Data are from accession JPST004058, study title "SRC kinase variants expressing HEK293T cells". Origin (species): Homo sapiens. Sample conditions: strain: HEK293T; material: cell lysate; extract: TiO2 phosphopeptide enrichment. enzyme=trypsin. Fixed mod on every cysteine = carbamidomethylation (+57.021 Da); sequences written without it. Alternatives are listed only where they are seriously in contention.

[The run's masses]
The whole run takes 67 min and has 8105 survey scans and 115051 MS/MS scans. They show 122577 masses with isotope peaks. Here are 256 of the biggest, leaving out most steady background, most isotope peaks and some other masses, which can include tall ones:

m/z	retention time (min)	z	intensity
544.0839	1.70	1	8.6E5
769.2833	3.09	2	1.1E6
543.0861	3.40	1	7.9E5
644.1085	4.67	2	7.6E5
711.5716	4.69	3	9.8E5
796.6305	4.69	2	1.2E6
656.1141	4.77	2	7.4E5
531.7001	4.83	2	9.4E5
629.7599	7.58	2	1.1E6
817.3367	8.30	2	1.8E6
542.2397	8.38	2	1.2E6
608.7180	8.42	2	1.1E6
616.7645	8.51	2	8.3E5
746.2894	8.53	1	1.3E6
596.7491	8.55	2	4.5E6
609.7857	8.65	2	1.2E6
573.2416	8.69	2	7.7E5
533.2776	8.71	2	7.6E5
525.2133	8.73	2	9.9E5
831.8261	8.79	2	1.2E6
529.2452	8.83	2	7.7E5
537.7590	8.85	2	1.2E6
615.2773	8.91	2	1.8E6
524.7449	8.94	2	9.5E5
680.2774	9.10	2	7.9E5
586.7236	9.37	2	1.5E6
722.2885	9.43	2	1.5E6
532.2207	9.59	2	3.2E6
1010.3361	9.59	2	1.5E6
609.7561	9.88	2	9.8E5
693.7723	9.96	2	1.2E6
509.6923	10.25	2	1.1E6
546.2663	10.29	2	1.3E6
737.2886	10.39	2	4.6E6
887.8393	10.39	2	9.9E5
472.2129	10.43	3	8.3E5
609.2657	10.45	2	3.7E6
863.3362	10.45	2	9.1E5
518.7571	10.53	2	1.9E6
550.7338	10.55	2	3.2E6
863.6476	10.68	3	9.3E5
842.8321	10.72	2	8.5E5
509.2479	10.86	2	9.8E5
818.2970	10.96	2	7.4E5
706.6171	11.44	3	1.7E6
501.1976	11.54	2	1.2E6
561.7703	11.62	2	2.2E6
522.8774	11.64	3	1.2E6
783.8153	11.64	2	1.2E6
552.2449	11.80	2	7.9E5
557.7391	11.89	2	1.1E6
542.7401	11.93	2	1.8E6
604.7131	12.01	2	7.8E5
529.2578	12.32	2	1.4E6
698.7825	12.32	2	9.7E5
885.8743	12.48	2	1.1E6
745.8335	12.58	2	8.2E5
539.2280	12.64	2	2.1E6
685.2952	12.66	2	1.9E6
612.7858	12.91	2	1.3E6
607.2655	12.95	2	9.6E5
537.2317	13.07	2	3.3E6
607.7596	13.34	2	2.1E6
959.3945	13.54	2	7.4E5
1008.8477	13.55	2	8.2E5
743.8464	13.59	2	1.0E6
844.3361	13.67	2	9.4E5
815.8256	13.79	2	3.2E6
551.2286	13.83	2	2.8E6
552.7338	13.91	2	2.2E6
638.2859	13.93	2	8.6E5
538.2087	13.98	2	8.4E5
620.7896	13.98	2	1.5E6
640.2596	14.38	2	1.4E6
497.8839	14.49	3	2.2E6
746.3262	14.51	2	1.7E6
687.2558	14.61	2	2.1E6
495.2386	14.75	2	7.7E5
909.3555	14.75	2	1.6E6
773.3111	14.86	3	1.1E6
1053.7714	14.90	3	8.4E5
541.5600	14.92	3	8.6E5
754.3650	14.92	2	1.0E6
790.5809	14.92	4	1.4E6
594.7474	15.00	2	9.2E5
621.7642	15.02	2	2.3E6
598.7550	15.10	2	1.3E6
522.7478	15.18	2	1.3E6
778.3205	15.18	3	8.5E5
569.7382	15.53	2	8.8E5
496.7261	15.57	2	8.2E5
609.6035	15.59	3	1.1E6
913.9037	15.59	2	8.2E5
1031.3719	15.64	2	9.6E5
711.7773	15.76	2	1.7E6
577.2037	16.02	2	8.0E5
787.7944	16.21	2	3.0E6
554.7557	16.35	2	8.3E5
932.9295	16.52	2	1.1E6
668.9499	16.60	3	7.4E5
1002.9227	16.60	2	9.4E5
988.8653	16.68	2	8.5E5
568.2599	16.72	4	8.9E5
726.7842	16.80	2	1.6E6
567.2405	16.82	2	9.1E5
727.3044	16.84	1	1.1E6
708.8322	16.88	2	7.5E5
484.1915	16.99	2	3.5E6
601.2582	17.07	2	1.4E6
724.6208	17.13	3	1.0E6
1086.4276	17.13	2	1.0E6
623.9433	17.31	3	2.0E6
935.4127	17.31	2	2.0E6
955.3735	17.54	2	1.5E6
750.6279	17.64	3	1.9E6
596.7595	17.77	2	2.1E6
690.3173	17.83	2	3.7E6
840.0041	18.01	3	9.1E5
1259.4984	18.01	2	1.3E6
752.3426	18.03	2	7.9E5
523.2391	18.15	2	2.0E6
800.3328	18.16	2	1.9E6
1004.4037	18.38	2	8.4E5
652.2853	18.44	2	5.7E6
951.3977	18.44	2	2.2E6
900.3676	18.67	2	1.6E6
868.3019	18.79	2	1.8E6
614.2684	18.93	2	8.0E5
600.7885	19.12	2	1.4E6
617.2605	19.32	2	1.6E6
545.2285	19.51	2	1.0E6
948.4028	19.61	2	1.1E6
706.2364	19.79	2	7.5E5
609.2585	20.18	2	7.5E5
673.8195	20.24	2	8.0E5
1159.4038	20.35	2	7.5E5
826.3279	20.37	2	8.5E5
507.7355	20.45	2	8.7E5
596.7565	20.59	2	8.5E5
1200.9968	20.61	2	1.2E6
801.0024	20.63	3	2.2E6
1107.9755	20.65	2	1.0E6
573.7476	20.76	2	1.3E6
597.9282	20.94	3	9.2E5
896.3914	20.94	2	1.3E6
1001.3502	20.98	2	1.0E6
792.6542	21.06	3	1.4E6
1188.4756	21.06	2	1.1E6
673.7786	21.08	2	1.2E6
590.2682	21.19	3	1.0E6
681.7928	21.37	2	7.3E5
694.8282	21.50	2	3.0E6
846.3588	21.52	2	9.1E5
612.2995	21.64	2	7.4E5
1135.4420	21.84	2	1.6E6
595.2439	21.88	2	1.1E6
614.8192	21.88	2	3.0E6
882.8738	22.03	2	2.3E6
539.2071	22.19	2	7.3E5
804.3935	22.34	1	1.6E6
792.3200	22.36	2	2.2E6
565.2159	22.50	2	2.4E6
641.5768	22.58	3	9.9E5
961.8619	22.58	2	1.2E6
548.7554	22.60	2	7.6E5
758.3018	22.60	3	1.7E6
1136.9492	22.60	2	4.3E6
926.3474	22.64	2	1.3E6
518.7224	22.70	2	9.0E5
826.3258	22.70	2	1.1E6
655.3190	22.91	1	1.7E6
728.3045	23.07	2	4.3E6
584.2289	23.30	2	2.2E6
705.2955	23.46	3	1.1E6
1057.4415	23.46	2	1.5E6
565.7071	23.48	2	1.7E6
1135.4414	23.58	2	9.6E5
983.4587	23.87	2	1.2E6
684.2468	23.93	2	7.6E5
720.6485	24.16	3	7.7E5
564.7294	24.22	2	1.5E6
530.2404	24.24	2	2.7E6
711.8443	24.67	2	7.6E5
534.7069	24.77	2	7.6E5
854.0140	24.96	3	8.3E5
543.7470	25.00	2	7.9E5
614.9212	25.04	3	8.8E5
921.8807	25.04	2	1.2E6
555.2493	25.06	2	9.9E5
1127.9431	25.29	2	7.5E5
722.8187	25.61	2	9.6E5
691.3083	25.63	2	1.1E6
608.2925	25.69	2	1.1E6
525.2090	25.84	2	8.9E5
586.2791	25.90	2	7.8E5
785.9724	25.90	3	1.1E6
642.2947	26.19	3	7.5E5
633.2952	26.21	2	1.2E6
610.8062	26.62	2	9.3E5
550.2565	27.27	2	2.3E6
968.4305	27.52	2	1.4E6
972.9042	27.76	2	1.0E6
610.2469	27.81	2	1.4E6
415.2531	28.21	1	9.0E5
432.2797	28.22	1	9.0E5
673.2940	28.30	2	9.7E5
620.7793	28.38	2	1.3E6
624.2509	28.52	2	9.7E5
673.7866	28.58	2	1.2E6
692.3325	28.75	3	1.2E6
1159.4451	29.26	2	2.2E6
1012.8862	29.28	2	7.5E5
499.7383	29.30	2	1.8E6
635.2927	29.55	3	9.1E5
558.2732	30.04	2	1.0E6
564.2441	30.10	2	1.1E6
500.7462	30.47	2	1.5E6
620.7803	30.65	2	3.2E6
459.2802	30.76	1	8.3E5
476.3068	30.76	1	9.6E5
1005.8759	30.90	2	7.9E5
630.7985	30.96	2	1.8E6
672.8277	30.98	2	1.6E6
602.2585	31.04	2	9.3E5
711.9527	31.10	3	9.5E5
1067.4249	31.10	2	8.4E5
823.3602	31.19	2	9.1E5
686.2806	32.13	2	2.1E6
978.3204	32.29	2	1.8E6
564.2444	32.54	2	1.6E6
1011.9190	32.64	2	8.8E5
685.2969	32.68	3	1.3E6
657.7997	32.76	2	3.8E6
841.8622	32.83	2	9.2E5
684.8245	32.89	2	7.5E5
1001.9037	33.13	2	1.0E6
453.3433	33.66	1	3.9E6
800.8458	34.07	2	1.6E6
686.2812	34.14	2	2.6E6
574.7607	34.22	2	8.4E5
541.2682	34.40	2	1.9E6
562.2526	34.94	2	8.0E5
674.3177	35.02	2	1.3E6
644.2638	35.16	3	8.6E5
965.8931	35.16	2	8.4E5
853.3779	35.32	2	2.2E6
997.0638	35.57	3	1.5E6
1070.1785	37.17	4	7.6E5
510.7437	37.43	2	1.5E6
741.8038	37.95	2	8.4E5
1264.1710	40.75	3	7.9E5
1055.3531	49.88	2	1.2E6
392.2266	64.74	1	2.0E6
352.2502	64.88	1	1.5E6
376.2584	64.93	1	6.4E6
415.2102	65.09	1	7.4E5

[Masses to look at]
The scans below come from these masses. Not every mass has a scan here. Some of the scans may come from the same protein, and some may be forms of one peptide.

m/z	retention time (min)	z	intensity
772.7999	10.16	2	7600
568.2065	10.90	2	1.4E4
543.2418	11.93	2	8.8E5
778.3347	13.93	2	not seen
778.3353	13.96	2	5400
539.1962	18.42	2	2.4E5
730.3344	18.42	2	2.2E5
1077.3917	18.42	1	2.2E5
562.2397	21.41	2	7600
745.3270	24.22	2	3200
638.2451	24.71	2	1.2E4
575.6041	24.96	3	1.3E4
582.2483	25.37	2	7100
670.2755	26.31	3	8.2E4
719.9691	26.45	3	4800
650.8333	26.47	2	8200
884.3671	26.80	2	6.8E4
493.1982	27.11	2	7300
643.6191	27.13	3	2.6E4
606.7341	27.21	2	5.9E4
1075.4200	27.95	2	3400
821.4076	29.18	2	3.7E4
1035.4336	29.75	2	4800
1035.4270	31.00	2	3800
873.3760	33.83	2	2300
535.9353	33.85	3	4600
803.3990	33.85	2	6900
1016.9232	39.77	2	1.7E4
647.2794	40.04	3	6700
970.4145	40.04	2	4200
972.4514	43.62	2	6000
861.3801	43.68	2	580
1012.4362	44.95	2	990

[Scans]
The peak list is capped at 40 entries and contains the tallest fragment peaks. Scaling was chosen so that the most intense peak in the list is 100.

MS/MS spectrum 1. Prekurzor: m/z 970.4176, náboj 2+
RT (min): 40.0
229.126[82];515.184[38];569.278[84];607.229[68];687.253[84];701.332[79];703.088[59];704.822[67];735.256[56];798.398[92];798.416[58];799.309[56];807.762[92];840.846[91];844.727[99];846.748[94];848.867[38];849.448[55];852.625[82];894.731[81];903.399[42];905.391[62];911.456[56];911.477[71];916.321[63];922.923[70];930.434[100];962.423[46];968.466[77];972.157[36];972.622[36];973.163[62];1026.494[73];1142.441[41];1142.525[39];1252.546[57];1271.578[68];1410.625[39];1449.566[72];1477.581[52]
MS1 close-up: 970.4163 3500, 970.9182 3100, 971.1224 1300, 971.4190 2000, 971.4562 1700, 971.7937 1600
Best candidate: GWDSSHEDDLPVY[+79.9663]LAR
Chance of being right: 70%
Close rivals: something unlisted [30%]
Peaks accounted for: {"229.126": "y2-NH3", "515.184": "b9++", "701.332": "y5", "798.398": "y6", "799.309": "b7", "848.867": "y14++", "911.477": "y7", "1026.494": "y8", "1142.441": "b10", "1252.546": "y10-H2O"}

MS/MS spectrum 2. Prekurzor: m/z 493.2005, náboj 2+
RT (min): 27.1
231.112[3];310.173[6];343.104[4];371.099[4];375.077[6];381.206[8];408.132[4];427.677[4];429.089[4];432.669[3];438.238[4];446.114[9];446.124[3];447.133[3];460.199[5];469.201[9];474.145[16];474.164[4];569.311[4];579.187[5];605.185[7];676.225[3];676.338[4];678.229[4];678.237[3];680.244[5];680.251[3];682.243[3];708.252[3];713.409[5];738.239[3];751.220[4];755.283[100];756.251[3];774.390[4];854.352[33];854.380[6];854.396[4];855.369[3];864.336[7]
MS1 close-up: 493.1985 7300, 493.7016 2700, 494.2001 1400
Best candidate: MVY[+79.9663]MAYK
Chance of being right: 95%
Peaks accounted for: {"231.112": "b2", "310.173": "y2", "343.104": "internal VY[+79.9663]", "375.077": "internal Y[+79.9663]M", "381.206": "y3", "427.677": "y6++", "446.114": "internal Y[+79.9663]MA", "474.145": "b3", "605.185": "b4", "676.225": "b5", "755.283": "y5", "854.352": "y6"}

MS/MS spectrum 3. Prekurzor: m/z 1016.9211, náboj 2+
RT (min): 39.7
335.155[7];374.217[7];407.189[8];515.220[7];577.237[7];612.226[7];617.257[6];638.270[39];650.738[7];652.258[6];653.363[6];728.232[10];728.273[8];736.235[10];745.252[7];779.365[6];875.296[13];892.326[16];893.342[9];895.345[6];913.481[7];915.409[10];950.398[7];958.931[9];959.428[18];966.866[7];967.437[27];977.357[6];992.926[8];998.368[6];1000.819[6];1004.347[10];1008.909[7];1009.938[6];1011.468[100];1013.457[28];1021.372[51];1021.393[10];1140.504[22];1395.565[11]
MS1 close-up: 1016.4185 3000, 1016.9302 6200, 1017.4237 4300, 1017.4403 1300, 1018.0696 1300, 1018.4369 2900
Best candidate: DGLNDDDFEPYLS[+79.9663]PQAR selected as M+1
Chance of being right: 90%
Peaks accounted for: {"374.217": "y3", "515.220": "b5", "612.226": "b6-H2O", "638.270": "y5", "653.363": "y6-H3PO4", "728.232": "b7-NH3", "745.252": "b7", "875.296": "b8-NH3", "892.326": "b8", "913.481": "y8-H3PO4", "950.398": "y16-NH3++", "967.437": "prec-H3PO4++", "1004.347": "b9-NH3", "1011.468": "y8", "1021.372": "b9", "1140.504": "y9"}

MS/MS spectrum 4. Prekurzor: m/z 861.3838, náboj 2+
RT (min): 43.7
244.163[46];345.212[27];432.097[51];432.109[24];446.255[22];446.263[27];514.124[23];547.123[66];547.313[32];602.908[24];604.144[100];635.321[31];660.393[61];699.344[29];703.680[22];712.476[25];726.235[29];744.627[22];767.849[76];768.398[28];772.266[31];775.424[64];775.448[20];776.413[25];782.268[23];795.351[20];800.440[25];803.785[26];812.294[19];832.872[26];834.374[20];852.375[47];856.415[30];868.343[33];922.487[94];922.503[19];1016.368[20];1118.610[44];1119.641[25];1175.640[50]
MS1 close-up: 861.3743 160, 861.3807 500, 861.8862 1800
Best candidate: GMY[+79.9663]DGPVFDLTTTPK
Chance of being right: 99%
Peaks accounted for: {"244.163": "y2", "345.212": "y3", "432.097": "b3", "446.263": "y4", "547.123": "b4", "547.313": "y5", "604.144": "b5", "660.393": "y6", "775.424": "y7", "782.268": "b7-H2O", "832.872": "y14++", "852.375": "prec-H2O++", "922.487": "y8", "1118.610": "y10", "1175.640": "y11"}

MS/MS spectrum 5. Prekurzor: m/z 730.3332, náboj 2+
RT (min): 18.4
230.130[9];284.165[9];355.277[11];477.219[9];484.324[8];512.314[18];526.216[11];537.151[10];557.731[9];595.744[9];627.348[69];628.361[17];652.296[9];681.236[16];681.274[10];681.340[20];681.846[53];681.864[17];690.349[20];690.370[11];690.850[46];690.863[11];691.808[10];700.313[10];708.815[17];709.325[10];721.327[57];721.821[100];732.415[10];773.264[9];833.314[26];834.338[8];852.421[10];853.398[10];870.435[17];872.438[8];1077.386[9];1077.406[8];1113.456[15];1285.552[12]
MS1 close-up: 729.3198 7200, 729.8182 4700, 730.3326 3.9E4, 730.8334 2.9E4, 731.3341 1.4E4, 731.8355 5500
Best candidate: RLIEDNEY[+79.9663]TAR
Chance of being right: 98%
Peaks accounted for: {"355.277": "a3", "484.324": "a4", "512.314": "b4", "595.744": "y9++", "627.348": "b5", "681.340": "prec-H3PO4++", "721.327": "prec-H2O++", "721.821": "prec-NH3++", "833.314": "y6", "852.421": "b7-H2O", "853.398": "b7-NH3", "870.435": "b7", "1077.386": "y8", "1113.456": "b8", "1285.552": "b10"}

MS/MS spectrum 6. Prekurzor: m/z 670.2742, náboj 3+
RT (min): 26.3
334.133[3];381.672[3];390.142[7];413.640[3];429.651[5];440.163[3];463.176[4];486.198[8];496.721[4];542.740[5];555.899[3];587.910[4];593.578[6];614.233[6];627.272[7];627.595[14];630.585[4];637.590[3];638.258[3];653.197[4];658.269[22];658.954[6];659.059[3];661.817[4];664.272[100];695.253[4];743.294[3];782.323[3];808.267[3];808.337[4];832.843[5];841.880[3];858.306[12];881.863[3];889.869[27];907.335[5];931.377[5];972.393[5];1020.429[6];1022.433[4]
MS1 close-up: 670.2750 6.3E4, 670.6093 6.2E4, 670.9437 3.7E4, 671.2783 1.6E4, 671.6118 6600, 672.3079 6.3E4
Best candidate: ETGGTY[+79.9663]HVILDESHY[+79.9663]K
Chance of being right: 99%
Peaks accounted for: {"390.142": "y2", "413.640": "b7++", "429.651": "y6++", "463.176": "b8++", "486.198": "y7++", "542.740": "y8++", "593.578": "y14+++", "614.233": "y4", "664.272": "prec-H2O+++", "782.323": "y11++", "808.267": "b7-H2O", "832.843": "y12++", "858.306": "y6", "889.869": "y14++", "907.335": "b8-H2O", "931.377": "y15-H2O++", "1020.429": "b9-H2O"}

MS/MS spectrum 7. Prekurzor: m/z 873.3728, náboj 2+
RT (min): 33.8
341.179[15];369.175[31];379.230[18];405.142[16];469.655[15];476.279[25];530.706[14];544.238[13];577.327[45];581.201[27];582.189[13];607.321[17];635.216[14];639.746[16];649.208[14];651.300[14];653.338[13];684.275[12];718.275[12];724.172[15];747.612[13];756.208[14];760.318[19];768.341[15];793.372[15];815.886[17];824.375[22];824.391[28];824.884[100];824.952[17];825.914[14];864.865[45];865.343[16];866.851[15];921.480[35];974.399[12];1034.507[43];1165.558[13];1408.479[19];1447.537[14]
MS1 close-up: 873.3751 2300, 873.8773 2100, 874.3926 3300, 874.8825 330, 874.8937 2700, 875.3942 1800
Best candidate: IDS[+79.9663]ANMNDDITTSLR
Chance of being right: 90%
Peaks accounted for: {"369.175": "b4-H3PO4", "476.279": "y4", "577.327": "y5", "581.201": "b5", "824.391": "prec-H3PO4++", "864.865": "prec-NH3++", "1034.507": "y9", "1165.558": "y10"}

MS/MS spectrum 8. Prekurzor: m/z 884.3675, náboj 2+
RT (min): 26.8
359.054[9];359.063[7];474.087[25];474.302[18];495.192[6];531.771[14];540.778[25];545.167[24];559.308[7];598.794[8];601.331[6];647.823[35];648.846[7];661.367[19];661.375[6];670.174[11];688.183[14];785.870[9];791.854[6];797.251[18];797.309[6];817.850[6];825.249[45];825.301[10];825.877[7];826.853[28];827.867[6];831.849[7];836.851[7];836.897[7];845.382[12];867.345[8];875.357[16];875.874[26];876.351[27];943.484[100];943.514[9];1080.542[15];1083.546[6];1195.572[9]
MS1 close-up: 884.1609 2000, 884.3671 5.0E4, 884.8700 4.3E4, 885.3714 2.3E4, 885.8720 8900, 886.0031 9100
Best candidate: DY[+79.9663]DVDHPGEADSVLR
Chance of being right: 99%
Peaks accounted for: {"359.063": "b2", "474.087": "b3", "474.302": "y4", "531.771": "y10-H2O++", "540.778": "y10++", "647.823": "y12++", "670.174": "b5-H2O", "688.183": "b5", "797.251": "a6", "797.309": "b14++", "817.850": "y14-H2O++", "825.249": "b6", "826.853": "y14++", "875.357": "prec-H2O++", "943.484": "y9", "1080.542": "y10", "1195.572": "y11"}

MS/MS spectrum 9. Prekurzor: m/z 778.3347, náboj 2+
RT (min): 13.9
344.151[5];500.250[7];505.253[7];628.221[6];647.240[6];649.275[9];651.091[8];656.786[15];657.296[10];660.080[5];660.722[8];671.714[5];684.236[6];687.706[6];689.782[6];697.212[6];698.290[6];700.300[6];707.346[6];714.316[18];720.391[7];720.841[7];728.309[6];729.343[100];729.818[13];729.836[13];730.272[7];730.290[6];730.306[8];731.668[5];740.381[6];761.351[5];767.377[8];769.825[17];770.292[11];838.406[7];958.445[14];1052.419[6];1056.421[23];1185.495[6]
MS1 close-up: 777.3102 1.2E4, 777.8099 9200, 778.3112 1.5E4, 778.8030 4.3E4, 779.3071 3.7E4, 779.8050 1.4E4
Best candidate: GADQKPTS[+79.9663]ADCAVR
Chance of being right: 70%
Close rivals: GADQKPT[+79.9663]SADCAVR [20%]
The site of the modification is ambiguous.
Fragments explained for the first candidate: {"500.250": "b5", "505.253": "y4", "656.786": "y11++", "714.316": "y12++", "729.343": "prec-H3PO4++", "767.377": "b8-H3PO4", "769.825": "prec-NH3++", "838.406": "b9-H3PO4", "958.445": "y9-H3PO4", "1056.421": "y9"}

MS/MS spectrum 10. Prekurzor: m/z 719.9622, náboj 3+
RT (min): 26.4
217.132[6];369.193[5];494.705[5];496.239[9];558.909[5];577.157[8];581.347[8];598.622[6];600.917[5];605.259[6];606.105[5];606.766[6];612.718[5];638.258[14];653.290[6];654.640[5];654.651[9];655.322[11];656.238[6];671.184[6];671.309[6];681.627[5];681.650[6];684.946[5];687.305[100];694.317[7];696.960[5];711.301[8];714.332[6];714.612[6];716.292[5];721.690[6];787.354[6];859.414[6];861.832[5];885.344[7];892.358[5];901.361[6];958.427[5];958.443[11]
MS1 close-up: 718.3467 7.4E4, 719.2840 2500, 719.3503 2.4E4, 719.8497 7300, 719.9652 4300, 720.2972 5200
Best candidate: DLEFS[+79.9663]HS[+79.9663]DSRDQVIGHR
Chance of being right: 30%
Close rivals: DLEFS[+79.9663]HSDS[+79.9663]RDQVIGHR [15%]; DLEFSHS[+79.9663]DS[+79.9663]RDQVIGHR [10%]; something unlisted [45%]
The site of the modification is ambiguous.
Fragments explained for the first candidate: {"369.193": "y3", "581.347": "y5", "687.305": "prec-H3PO4+++", "711.301": "b6-H3PO4", "892.358": "y14-NH3++"}

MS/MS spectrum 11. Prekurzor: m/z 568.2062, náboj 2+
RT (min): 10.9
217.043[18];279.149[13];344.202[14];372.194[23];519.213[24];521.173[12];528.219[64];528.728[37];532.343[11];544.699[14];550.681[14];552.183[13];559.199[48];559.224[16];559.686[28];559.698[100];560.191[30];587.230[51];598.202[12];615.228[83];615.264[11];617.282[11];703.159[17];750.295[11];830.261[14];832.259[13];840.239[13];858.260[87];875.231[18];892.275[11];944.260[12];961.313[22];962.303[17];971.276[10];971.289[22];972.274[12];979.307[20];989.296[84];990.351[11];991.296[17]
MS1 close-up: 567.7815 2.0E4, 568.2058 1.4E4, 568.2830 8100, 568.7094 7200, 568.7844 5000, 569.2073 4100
Best candidate: RSQY[+79.9663]Y[+79.9663]MK
Chance of being right: 99%
Peaks accounted for: {"344.202": "a3", "372.194": "b3", "519.213": "prec-H3PO4++", "521.173": "y3", "559.199": "prec-H2O++", "559.698": "prec-NH3++", "587.230": "a4", "598.202": "b4-NH3", "615.228": "b4", "830.261": "a5", "840.239": "b5-H2O", "858.260": "b5", "875.231": "y5-NH3", "892.275": "y5", "971.289": "b6-H2O", "972.274": "b6-NH3", "979.307": "y6", "989.296": "b6"}

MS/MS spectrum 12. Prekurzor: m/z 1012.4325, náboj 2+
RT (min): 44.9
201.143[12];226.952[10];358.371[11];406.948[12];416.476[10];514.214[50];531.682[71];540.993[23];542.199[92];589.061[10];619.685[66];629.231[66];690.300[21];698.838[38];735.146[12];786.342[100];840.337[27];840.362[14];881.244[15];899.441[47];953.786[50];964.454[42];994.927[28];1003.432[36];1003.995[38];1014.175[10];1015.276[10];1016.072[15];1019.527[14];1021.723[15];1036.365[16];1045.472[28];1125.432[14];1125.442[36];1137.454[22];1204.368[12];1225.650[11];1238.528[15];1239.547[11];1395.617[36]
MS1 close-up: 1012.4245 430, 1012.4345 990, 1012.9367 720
Best candidate: GQY[+79.9663]ISPFHDIPIY[+79.9663]ADK
Chance of being right: 90%
Peaks accounted for: {"542.199": "b4", "629.231": "b5", "786.342": "y6", "899.441": "y7", "1003.432": "prec-H2O++", "1125.442": "b9", "1238.528": "b10", "1395.617": "y11"}

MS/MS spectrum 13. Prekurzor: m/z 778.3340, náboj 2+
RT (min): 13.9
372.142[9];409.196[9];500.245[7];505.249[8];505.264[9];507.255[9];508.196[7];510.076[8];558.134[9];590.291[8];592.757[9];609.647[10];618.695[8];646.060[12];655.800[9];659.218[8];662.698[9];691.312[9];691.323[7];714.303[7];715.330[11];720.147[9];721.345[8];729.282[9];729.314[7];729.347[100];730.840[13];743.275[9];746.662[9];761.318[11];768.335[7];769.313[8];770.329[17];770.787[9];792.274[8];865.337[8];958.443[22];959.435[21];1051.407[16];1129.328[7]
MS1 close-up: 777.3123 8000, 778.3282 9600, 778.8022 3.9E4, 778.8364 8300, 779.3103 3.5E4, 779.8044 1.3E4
Best candidate: GADQKPTS[+79.9663]ADCAVR
Chance of being right: 55%
Close rivals: GADQKPT[+79.9663]SADCAVR [35%]
The site of the modification is ambiguous.
Fragments explained for the first candidate: {"500.245": "b5", "505.249": "y4", "592.757": "y10++", "691.323": "y6", "714.303": "y12++", "729.347": "prec-H3PO4++", "769.313": "prec-H2O++", "865.337": "b8", "958.443": "y9-H3PO4", "1051.407": "b10"}

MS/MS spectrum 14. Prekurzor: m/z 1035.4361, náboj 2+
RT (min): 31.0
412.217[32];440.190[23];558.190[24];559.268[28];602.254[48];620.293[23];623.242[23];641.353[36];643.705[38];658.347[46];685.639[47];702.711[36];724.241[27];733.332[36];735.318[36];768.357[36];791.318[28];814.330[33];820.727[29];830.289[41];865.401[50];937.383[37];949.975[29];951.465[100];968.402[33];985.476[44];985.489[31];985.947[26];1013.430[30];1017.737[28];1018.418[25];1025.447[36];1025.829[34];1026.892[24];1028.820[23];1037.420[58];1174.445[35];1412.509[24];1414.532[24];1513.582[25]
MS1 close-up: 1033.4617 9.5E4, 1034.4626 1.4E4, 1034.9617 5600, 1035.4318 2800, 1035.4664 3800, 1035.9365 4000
Best candidate: VGSESVVY[+79.9663]TGDYNMTPDR
Chance of being right: 40%
Close rivals: VGSESVVYTGDY[+79.9663]NMTPDR [15%]; something unlisted [45%]
The site of the modification is ambiguous.
Fragments explained for the first candidate: {"559.268": "b6", "602.254": "y5-NH3", "658.347": "b7", "733.332": "y6", "1026.892": "prec-NH3++", "1174.445": "b11", "1412.509": "y11"}

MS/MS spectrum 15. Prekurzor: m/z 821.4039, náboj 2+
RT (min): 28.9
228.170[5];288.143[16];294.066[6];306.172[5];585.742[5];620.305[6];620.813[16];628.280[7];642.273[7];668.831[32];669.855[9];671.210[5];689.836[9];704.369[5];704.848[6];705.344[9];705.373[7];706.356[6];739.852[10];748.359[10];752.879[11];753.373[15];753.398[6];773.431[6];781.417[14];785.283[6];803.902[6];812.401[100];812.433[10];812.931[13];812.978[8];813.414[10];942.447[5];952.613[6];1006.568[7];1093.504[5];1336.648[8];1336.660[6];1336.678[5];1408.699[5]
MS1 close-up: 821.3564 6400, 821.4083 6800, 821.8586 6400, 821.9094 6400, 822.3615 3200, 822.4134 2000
Best candidate: HPAPPPSNY[+79.9663]EILVK
Chance of being right: 85%
Close rivals: HPAPPPS[+79.9663]NYEILVK [5%]
The site of the modification is ambiguous.
Fragments explained for the first candidate: {"228.170": "y2-H2O", "288.143": "b3-H2O", "585.742": "b10++", "620.305": "y10++", "642.273": "b11++", "668.831": "y11++", "671.210": "internal PSNY[+79.9663]E", "739.852": "b13-NH3++", "748.359": "b13++", "752.879": "y13++", "812.401": "prec-H2O++", "1336.660": "y11"}

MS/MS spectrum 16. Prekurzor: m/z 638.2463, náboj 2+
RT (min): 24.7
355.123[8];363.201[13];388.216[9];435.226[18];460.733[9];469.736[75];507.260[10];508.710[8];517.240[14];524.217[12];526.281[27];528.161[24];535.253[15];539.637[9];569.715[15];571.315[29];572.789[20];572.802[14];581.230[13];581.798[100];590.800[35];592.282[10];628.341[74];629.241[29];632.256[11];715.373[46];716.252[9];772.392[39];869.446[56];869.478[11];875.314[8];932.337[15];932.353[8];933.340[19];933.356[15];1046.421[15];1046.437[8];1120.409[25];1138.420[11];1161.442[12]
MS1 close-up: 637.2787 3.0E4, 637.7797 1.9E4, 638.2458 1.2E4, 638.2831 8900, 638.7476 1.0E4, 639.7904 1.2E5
Best candidate: HFY[+79.9663]TFTNEH
Chance of being right: 25%
Close rivals: something unlisted [75%]
Peaks accounted for: {"528.161": "b3", "569.715": "y8++", "629.241": "prec-H2O++", "1120.409": "b8", "1138.420": "y8"}

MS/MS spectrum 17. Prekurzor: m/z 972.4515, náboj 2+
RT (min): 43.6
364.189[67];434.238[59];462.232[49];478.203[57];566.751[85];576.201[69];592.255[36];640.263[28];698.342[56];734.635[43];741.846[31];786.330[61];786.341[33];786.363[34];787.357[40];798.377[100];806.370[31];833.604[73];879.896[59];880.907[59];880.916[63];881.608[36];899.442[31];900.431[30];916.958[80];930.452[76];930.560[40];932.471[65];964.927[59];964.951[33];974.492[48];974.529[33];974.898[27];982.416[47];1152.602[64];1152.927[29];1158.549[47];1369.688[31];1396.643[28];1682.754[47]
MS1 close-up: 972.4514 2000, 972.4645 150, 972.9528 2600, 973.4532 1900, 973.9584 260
Compared with scan 12, the neutral mass is about 79.96 Da lighter. Shared peaks include that scan's y6 and y7. Moved by the same mass: scan 12's b4 to 462.232, b10 to 1158.549.
Best candidate: GQYISPFHDIPIY[+79.9663]ADK
Chance of being right: 99%
Peaks accounted for: {"434.238": "a4", "462.232": "b4", "576.201": "y4", "741.846": "y12++", "786.341": "y6", "798.377": "y13++", "806.370": "b13++", "879.896": "y14++", "899.442": "y7", "930.452": "b8", "1158.549": "b10", "1682.754": "b14"}

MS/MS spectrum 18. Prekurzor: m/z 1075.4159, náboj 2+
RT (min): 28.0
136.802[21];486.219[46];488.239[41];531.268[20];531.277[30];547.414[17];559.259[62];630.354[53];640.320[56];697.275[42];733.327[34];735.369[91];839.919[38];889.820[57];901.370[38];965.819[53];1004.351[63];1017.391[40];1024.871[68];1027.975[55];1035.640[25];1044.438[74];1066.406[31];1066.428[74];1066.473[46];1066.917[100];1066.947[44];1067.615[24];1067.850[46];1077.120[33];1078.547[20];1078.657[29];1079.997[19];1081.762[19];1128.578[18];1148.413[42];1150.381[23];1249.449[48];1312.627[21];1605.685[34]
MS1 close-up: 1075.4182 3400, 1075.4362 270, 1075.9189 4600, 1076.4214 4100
Best candidate: VGSES[+79.9663]VVYTGDY[+79.9663]NMTPDR
Chance of being right: 50%
Close rivals: VGSESVVY[+79.9663]TGDY[+79.9663]NMTPDR [30%]; VGS[+79.9663]ESVVYTGDY[+79.9663]NMTPDR [10%]
The site of the modification is ambiguous.
Fragments explained for the first candidate: {"488.239": "y4", "640.320": "b7-H3PO4", "733.327": "y6", "901.370": "b8", "1066.406": "prec-H2O++", "1066.917": "prec-NH3++", "1148.413": "y9", "1249.449": "y10"}

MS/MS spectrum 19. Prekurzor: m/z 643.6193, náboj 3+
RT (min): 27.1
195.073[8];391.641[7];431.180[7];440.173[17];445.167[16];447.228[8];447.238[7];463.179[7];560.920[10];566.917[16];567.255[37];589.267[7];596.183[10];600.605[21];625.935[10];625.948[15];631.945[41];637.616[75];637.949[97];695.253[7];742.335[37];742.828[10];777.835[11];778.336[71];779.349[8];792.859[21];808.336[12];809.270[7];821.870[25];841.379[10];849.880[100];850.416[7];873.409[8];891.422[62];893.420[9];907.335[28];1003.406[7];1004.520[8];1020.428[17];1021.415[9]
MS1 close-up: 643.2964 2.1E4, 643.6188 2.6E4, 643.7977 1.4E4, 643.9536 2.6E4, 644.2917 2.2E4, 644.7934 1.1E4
Relative to scan 6, this peptide measures about 79.96 Da lighter. Recurring here: that scan's b8++. Shifted by that mass, divided by the ion's charge: that scan's y6 to 778.336, y11++ to 742.335, y12++ to 792.859, y14++ to 849.880.
Best candidate: ETGGTY[+79.9663]HVILDESHYK
Chance of being right: 90%
Peaks accounted for: {"447.238": "y3", "463.179": "b8++", "567.255": "b10-H2O++", "600.605": "y15+++", "637.616": "prec-H2O+++", "637.949": "prec-NH3+++", "742.335": "y11++", "778.336": "y6", "792.859": "y12++", "849.880": "y14++", "873.409": "y7-H2O", "891.422": "y7", "907.335": "b8-H2O", "1020.428": "b9-H2O"}

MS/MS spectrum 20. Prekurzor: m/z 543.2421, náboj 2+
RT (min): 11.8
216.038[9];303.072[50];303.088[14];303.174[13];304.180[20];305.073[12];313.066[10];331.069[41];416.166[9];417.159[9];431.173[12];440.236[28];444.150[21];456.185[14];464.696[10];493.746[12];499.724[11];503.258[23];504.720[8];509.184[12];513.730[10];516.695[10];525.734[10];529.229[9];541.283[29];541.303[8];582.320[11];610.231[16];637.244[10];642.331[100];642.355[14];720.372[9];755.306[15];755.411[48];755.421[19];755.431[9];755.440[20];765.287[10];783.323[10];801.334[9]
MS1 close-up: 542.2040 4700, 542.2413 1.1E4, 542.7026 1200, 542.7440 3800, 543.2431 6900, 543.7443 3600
Best candidate: SY[+79.9663]LTTHQR
Chance of being right: 99%
Peaks accounted for: {"303.072": "a2", "303.174": "y2", "331.069": "b2", "440.236": "y3", "444.150": "b3", "456.185": "b7++", "499.724": "y7++", "541.283": "y4", "642.331": "y5", "755.421": "y6"}

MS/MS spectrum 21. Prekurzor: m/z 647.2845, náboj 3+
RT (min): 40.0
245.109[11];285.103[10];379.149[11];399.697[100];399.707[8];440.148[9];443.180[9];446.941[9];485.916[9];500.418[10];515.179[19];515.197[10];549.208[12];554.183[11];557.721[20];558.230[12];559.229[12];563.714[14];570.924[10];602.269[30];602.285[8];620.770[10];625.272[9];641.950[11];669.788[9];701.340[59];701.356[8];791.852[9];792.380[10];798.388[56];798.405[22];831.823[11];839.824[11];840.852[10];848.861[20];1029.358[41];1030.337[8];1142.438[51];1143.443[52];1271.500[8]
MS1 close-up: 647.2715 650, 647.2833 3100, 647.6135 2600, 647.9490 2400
Best candidate: GWDSSHEDDLPVY[+79.9663]LAR
Chance of being right: 90%
Peaks accounted for: {"399.697": "y6++", "515.179": "b9++", "515.197": "b5-H2O", "602.269": "y4", "669.788": "b12++", "701.340": "y5", "798.388": "y6", "848.861": "y14++", "1029.358": "b9", "1142.438": "b10", "1143.443": "b10 isotope"}

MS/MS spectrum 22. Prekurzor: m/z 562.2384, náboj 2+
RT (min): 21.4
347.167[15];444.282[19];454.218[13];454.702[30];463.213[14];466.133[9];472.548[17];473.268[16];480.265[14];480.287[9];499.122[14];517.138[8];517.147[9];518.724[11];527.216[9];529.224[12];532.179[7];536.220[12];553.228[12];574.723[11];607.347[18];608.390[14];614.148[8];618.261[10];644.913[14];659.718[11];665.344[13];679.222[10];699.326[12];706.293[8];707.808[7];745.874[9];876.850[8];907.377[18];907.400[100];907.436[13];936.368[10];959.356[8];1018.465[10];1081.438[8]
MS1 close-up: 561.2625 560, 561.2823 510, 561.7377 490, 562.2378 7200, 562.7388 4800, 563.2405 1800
Best candidate: SEGY[+79.9663]YPISK
Chance of being right: 99%
Peaks accounted for: {"444.282": "y4", "499.122": "b4-H2O", "517.138": "b4", "518.724": "y8++", "607.347": "y5", "907.400": "y7", "959.356": "b8-H2O"}

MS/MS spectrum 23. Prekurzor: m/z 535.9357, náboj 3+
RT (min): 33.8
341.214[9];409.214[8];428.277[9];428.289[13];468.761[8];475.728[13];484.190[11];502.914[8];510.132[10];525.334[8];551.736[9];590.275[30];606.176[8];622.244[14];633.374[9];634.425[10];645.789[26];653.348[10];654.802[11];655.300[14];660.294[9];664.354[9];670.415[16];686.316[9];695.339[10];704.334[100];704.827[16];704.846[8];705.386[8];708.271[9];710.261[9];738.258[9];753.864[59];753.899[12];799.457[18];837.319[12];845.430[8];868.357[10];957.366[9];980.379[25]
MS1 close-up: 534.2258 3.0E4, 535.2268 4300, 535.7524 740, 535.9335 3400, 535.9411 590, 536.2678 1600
Best candidate: VVVEY[+79.9663]HEELPALK
Chance of being right: 99%
Peaks accounted for: {"428.289": "y4", "468.761": "y8++", "502.914": "y12+++", "590.275": "y9++", "645.789": "y10-H2O++", "654.802": "y10++", "655.300": "y10++ isotope", "670.415": "y6", "704.334": "y11++", "753.864": "y12++", "799.457": "y7"}

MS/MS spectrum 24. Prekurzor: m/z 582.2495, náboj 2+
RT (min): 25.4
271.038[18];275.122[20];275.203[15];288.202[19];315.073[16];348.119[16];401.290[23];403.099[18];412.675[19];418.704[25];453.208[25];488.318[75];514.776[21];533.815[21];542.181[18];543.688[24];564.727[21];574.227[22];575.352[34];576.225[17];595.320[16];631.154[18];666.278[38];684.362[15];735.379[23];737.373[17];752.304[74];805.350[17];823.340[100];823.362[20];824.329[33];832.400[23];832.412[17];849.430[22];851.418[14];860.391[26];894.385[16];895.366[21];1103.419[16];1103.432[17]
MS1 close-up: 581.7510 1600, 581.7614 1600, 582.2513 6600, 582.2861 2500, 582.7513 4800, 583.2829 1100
Best candidate: AY[+79.9663]NCSSLLR
Chance of being right: 99%
Peaks accounted for: {"288.202": "y2", "315.073": "b2", "401.290": "y3", "488.318": "y4", "575.352": "y5", "735.379": "y6", "832.400": "y7-NH3", "849.430": "y7"}

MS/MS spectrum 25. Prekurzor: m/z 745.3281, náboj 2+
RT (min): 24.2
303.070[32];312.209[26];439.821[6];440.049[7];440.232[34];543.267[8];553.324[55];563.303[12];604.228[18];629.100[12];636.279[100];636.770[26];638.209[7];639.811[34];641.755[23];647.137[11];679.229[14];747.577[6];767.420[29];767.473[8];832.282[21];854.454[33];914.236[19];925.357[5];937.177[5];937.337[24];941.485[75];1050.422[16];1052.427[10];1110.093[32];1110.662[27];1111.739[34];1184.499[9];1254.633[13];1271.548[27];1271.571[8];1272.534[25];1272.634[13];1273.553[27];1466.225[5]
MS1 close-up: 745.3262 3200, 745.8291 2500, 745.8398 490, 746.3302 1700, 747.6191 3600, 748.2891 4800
Best candidate: AFSY[+79.9663]SSDVIQHR
Chance of being right: 98%
Peaks accounted for: {"553.324": "y4", "636.279": "y10++", "767.420": "y6", "854.454": "y7", "937.337": "b8", "941.485": "y8", "1050.422": "b9", "1271.548": "y10"}

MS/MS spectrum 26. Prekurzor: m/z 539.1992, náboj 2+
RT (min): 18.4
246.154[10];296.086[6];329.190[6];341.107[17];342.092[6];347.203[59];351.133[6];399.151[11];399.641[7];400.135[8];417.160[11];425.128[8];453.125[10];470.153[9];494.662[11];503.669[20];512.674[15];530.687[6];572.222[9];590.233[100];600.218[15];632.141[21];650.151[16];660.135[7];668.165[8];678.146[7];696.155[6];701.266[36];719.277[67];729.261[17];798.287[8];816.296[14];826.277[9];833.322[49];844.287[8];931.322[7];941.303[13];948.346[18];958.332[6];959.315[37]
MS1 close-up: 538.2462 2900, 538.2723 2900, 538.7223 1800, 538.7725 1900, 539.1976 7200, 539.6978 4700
Best candidate: EDNEY[+79.9663]TAR
Chance of being right: 99%
Peaks accounted for: {"246.154": "y2", "329.190": "y3-H2O", "341.107": "b3-H2O", "342.092": "b3-NH3", "347.203": "y3", "351.133": "y5-H2O++", "417.160": "y6++", "470.153": "b4-H2O", "530.687": "prec-NH3++", "572.222": "y4-H2O", "590.233": "y4", "701.266": "y5-H2O", "719.277": "y5", "816.296": "y6-NH3", "833.322": "y6", "931.322": "y7-NH3", "948.346": "y7"}

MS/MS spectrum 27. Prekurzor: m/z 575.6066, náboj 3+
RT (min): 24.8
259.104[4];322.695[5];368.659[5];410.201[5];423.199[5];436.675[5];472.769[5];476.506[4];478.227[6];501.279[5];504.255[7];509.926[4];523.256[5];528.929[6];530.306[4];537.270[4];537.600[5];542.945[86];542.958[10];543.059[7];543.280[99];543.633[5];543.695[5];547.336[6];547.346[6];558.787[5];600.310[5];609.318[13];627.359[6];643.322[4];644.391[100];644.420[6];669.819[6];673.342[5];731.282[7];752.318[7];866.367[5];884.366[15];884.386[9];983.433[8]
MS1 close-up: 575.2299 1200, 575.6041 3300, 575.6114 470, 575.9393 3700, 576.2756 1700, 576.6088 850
Best candidate: T[+79.9663]PTQTN[+0.9840]GSNVPFKPR
Chance of being right: 70%
Close rivals: something unlisted [30%]
Peaks accounted for: {"259.104": "internal GSN", "322.695": "y5++", "410.201": "b4-H3PO4", "472.769": "y8++", "501.279": "y9++", "530.306": "y4-NH3", "542.945": "prec-H3PO4+++", "543.280": "prec-H3PO4+++ isotope", "547.336": "y4", "558.787": "y10++", "600.310": "y11-H2O++", "609.318": "y11++", "627.359": "y5-NH3", "644.391": "y5", "673.342": "y12++", "884.366": "b9-H3PO4", "983.433": "b10-H3PO4"}

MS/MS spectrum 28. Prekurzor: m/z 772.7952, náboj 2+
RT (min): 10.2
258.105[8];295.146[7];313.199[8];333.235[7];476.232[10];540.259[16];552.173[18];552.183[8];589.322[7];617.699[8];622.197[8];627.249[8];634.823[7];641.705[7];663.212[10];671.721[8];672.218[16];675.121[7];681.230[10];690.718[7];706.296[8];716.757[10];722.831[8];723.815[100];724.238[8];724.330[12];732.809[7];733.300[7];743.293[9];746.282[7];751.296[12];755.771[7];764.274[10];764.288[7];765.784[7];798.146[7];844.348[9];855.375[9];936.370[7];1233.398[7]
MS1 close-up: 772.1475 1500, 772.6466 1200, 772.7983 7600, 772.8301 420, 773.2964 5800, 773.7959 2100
Best candidate: LAQECCY[+79.9663]HNNR
Chance of being right: 60%
Close rivals: something unlisted [40%]
Peaks accounted for: {"540.259": "y4", "552.183": "y7++", "671.721": "y9-H2O++", "672.218": "y9-NH3++", "723.815": "prec-H3PO4++", "764.274": "prec-NH3++"}

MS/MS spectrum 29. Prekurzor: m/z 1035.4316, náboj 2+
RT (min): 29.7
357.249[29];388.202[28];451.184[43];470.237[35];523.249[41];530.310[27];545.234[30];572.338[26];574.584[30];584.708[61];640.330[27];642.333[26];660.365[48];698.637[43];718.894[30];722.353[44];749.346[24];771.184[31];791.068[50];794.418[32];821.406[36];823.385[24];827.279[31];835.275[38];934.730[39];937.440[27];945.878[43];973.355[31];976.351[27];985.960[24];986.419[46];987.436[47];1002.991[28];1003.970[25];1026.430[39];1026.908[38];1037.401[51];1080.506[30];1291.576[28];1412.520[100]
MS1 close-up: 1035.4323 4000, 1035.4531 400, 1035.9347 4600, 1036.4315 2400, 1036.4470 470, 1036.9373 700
Best candidate: VGSESVVYTGDY[+79.9663]NMTPDR
Chance of being right: 40%
Close rivals: VGSESVVYTGDYNMT[+79.9663]PDR [20%]; something unlisted [40%]
The site of the modification is ambiguous.
Fragments explained for the first candidate: {"470.237": "y4-H2O", "640.330": "b7-H2O", "821.406": "b8", "976.351": "y7", "1026.430": "prec-H2O++", "1026.908": "prec-NH3++", "1412.520": "y11"}

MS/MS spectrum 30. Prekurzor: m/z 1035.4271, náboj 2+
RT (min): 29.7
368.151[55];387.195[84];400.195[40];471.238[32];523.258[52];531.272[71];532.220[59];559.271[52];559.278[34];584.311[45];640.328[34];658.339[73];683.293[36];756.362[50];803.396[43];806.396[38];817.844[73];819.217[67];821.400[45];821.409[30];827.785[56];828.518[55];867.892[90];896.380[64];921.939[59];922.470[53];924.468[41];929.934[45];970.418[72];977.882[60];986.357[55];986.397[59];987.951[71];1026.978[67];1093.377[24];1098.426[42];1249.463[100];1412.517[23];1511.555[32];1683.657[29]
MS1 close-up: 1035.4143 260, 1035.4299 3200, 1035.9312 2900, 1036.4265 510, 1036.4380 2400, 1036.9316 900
Best candidate: VGSESVVYTGDY[+79.9663]NMTPDR
Chance of being right: 50%
Close rivals: VGSESVVYT[+79.9663]GDYNMTPDR [5%]; something unlisted [45%]
The site of the modification is ambiguous.
Fragments explained for the first candidate: {"387.195": "y3", "531.272": "a6", "559.271": "b6", "640.328": "b7-H2O", "658.339": "b7", "803.396": "b8-H2O", "821.400": "b8", "1249.463": "y10", "1412.517": "y11", "1683.657": "b15"}

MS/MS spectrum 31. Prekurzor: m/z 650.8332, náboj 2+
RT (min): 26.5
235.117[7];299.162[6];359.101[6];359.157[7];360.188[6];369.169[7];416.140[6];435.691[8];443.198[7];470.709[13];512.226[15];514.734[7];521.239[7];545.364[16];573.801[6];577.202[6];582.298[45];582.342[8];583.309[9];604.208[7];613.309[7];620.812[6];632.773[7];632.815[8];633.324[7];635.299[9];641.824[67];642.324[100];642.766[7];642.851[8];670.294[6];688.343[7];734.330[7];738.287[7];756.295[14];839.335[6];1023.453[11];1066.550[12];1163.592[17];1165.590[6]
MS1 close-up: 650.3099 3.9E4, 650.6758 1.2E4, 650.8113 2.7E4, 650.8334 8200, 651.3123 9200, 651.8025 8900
Best candidate: HPENYDLATLK
Chance of being right: 99%
Peaks accounted for: {"235.117": "b2", "470.709": "b8++", "512.226": "b9-H2O++", "521.239": "b9++", "545.364": "y5", "582.298": "y10++", "641.824": "prec-H2O++", "642.324": "prec-NH3++", "738.287": "b6-H2O", "756.295": "b6", "1023.453": "b9-H2O", "1066.550": "y9", "1163.592": "y10"}

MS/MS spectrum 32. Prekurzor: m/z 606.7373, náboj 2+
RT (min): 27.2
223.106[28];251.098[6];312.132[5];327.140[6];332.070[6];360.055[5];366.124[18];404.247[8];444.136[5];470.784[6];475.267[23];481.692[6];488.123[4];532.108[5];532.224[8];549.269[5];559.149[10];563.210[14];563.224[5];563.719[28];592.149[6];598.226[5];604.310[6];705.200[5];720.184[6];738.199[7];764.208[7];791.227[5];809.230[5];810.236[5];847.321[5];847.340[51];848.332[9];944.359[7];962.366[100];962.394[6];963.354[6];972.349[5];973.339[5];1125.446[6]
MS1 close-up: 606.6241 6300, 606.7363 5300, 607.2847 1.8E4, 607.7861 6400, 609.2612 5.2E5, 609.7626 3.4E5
Best candidate: SYDY[+79.9663]EAWAK
Chance of being right: 99%
Peaks accounted for: {"223.106": "a2", "251.098": "b2", "366.124": "b3", "475.267": "y4", "481.692": "y7++", "563.224": "y8++", "598.226": "prec-NH3++", "604.310": "y5", "720.184": "b5-H2O", "738.199": "b5", "791.227": "b6-H2O", "809.230": "b6", "810.236": "b6 isotope", "847.340": "y6", "944.359": "y7-H2O", "962.366": "y7", "1125.446": "y8"}

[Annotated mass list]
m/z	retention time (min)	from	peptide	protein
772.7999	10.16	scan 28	LAQECCY[+79.9663]HNNR (uncertain)	INTS7, if the peptide is right
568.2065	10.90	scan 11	RSQY[+79.9663]Y[+79.9663]MK	NCBP3
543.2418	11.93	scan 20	SY[+79.9663]LTTHQR	ZNF267
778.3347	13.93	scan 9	GADQKPTS[+79.9663]ADCAVR (site uncertain)	SUGP2
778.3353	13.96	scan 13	GADQKPTS[+79.9663]ADCAVR (site uncertain)	SUGP2
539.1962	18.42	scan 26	EDNEY[+79.9663]TAR	YES1 (or a close relative)
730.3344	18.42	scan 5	RLIEDNEY[+79.9663]TAR	YES1 (or a close relative)
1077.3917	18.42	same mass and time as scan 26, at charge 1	EDNEY[+79.9663]TAR	YES1 (or a close relative)
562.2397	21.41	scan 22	SEGY[+79.9663]YPISK	SETD1A
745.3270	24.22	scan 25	AFSY[+79.9663]SSDVIQHR	ZNF267
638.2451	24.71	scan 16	HFY[+79.9663]TFTNEH (only a guess)	DIS3, if the peptide is right
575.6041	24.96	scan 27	T[+79.9663]PTQTN[+0.9840]GSNVPFKPR (uncertain)	GTF2I, if the peptide is right
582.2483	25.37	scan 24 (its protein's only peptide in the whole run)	AY[+79.9663]NCSSLLR	ZNF765 (rests on one peptide)
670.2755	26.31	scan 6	ETGGTY[+79.9663]HVILDESHY[+79.9663]K	GTF2H2C (or a close relative)
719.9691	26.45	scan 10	DLEFS[+79.9663]HS[+79.9663]DSRDQVIGHR (only a guess)	SUGP2, if the peptide is right
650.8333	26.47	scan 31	HPENYDLATLK	GTF2I (or a close relative)
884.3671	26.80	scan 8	DY[+79.9663]DVDHPGEADSVLR	SUGP2
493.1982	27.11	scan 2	MVY[+79.9663]MAYK	DPYSL3 (or a close relative)
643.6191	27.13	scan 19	ETGGTY[+79.9663]HVILDESHYK	GTF2H2C (or a close relative)
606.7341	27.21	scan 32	SYDY[+79.9663]EAWAK	RPAP3
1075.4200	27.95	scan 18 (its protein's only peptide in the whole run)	VGSES[+79.9663]VVYTGDY[+79.9663]NMTPDR (site uncertain)	INTS11 (rests on one peptide)
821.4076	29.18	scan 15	HPAPPPSNY[+79.9663]EILVK (site uncertain)	DIS3
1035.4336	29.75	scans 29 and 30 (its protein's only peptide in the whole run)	VGSESVVYTGDY[+79.9663]NMTPDR (only a guess)	INTS11, if the peptide is right (rests on one peptide)
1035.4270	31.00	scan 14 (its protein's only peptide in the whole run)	VGSESVVY[+79.9663]TGDYNMTPDR (only a guess)	INTS11, if the peptide is right (rests on one peptide)
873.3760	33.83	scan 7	IDS[+79.9663]ANMNDDITTSLR	DIS3
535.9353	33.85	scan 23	VVVEY[+79.9663]HEELPALK	NCBP3
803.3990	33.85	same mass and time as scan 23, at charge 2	VVVEY[+79.9663]HEELPALK	NCBP3
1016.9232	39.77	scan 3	DGLNDDDFEPYLS[+79.9663]PQAR selected as M+1	-
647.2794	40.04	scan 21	GWDSSHEDDLPVY[+79.9663]LAR	DPYSL3
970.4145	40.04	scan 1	GWDSSHEDDLPVY[+79.9663]LAR (uncertain)	DPYSL3, if the peptide is right
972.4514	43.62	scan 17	GQYISPFHDIPIY[+79.9663]ADK	PPA1
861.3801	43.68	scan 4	GMY[+79.9663]DGPVFDLTTTPK	DPYSL3 (or a close relative)
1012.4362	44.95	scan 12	GQY[+79.9663]ISPFHDIPIY[+79.9663]ADK	PPA1

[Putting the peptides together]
- Scans 2, 4 and 21: 3 peptides of Isoform LCRMP-4 of Dihydropyrimidinase-related protein 3 (DPYSL3, Q14195-2). These scans cover residues 7-22, 279-285 and 611-625 of its 684 residues. 2 of the peptides could also come from a close relative. Scan 1 may belong here too.
- Scans 5 and 26: 2 peptides of Tyrosine-protein kinase Yes (YES1, P07947). These scans cover residues 419-429 of its 543 residues. Each could also come from a close relative.
- Scans 7 and 15: 2 peptides of Exosome complex exonuclease RRP44 (DIS3, Q9Y2L1). These scans cover residues 597-611 and 691-704 of its 958 residues. Scan 16 may belong here too.
- Scans 8, 9 and 13: 2 peptides of SURP and G-patch domain-containing protein 2 (SUGP2, Q8IX01). These scans cover residues 190-204 and 646-659 of its 1082 residues. Scan 10 may belong here too.
- Scans 11 and 23: 2 peptides of Nuclear cap-binding protein subunit 3 (NCBP3, Q53F19). These scans cover residues 276-282 and 369-381 of its 620 residues.
- Scans 20 and 25: 2 peptides of Zinc finger protein 267 (ZNF267, Q14586). These scans cover residues 612-623 and 645-652 of its 743 residues.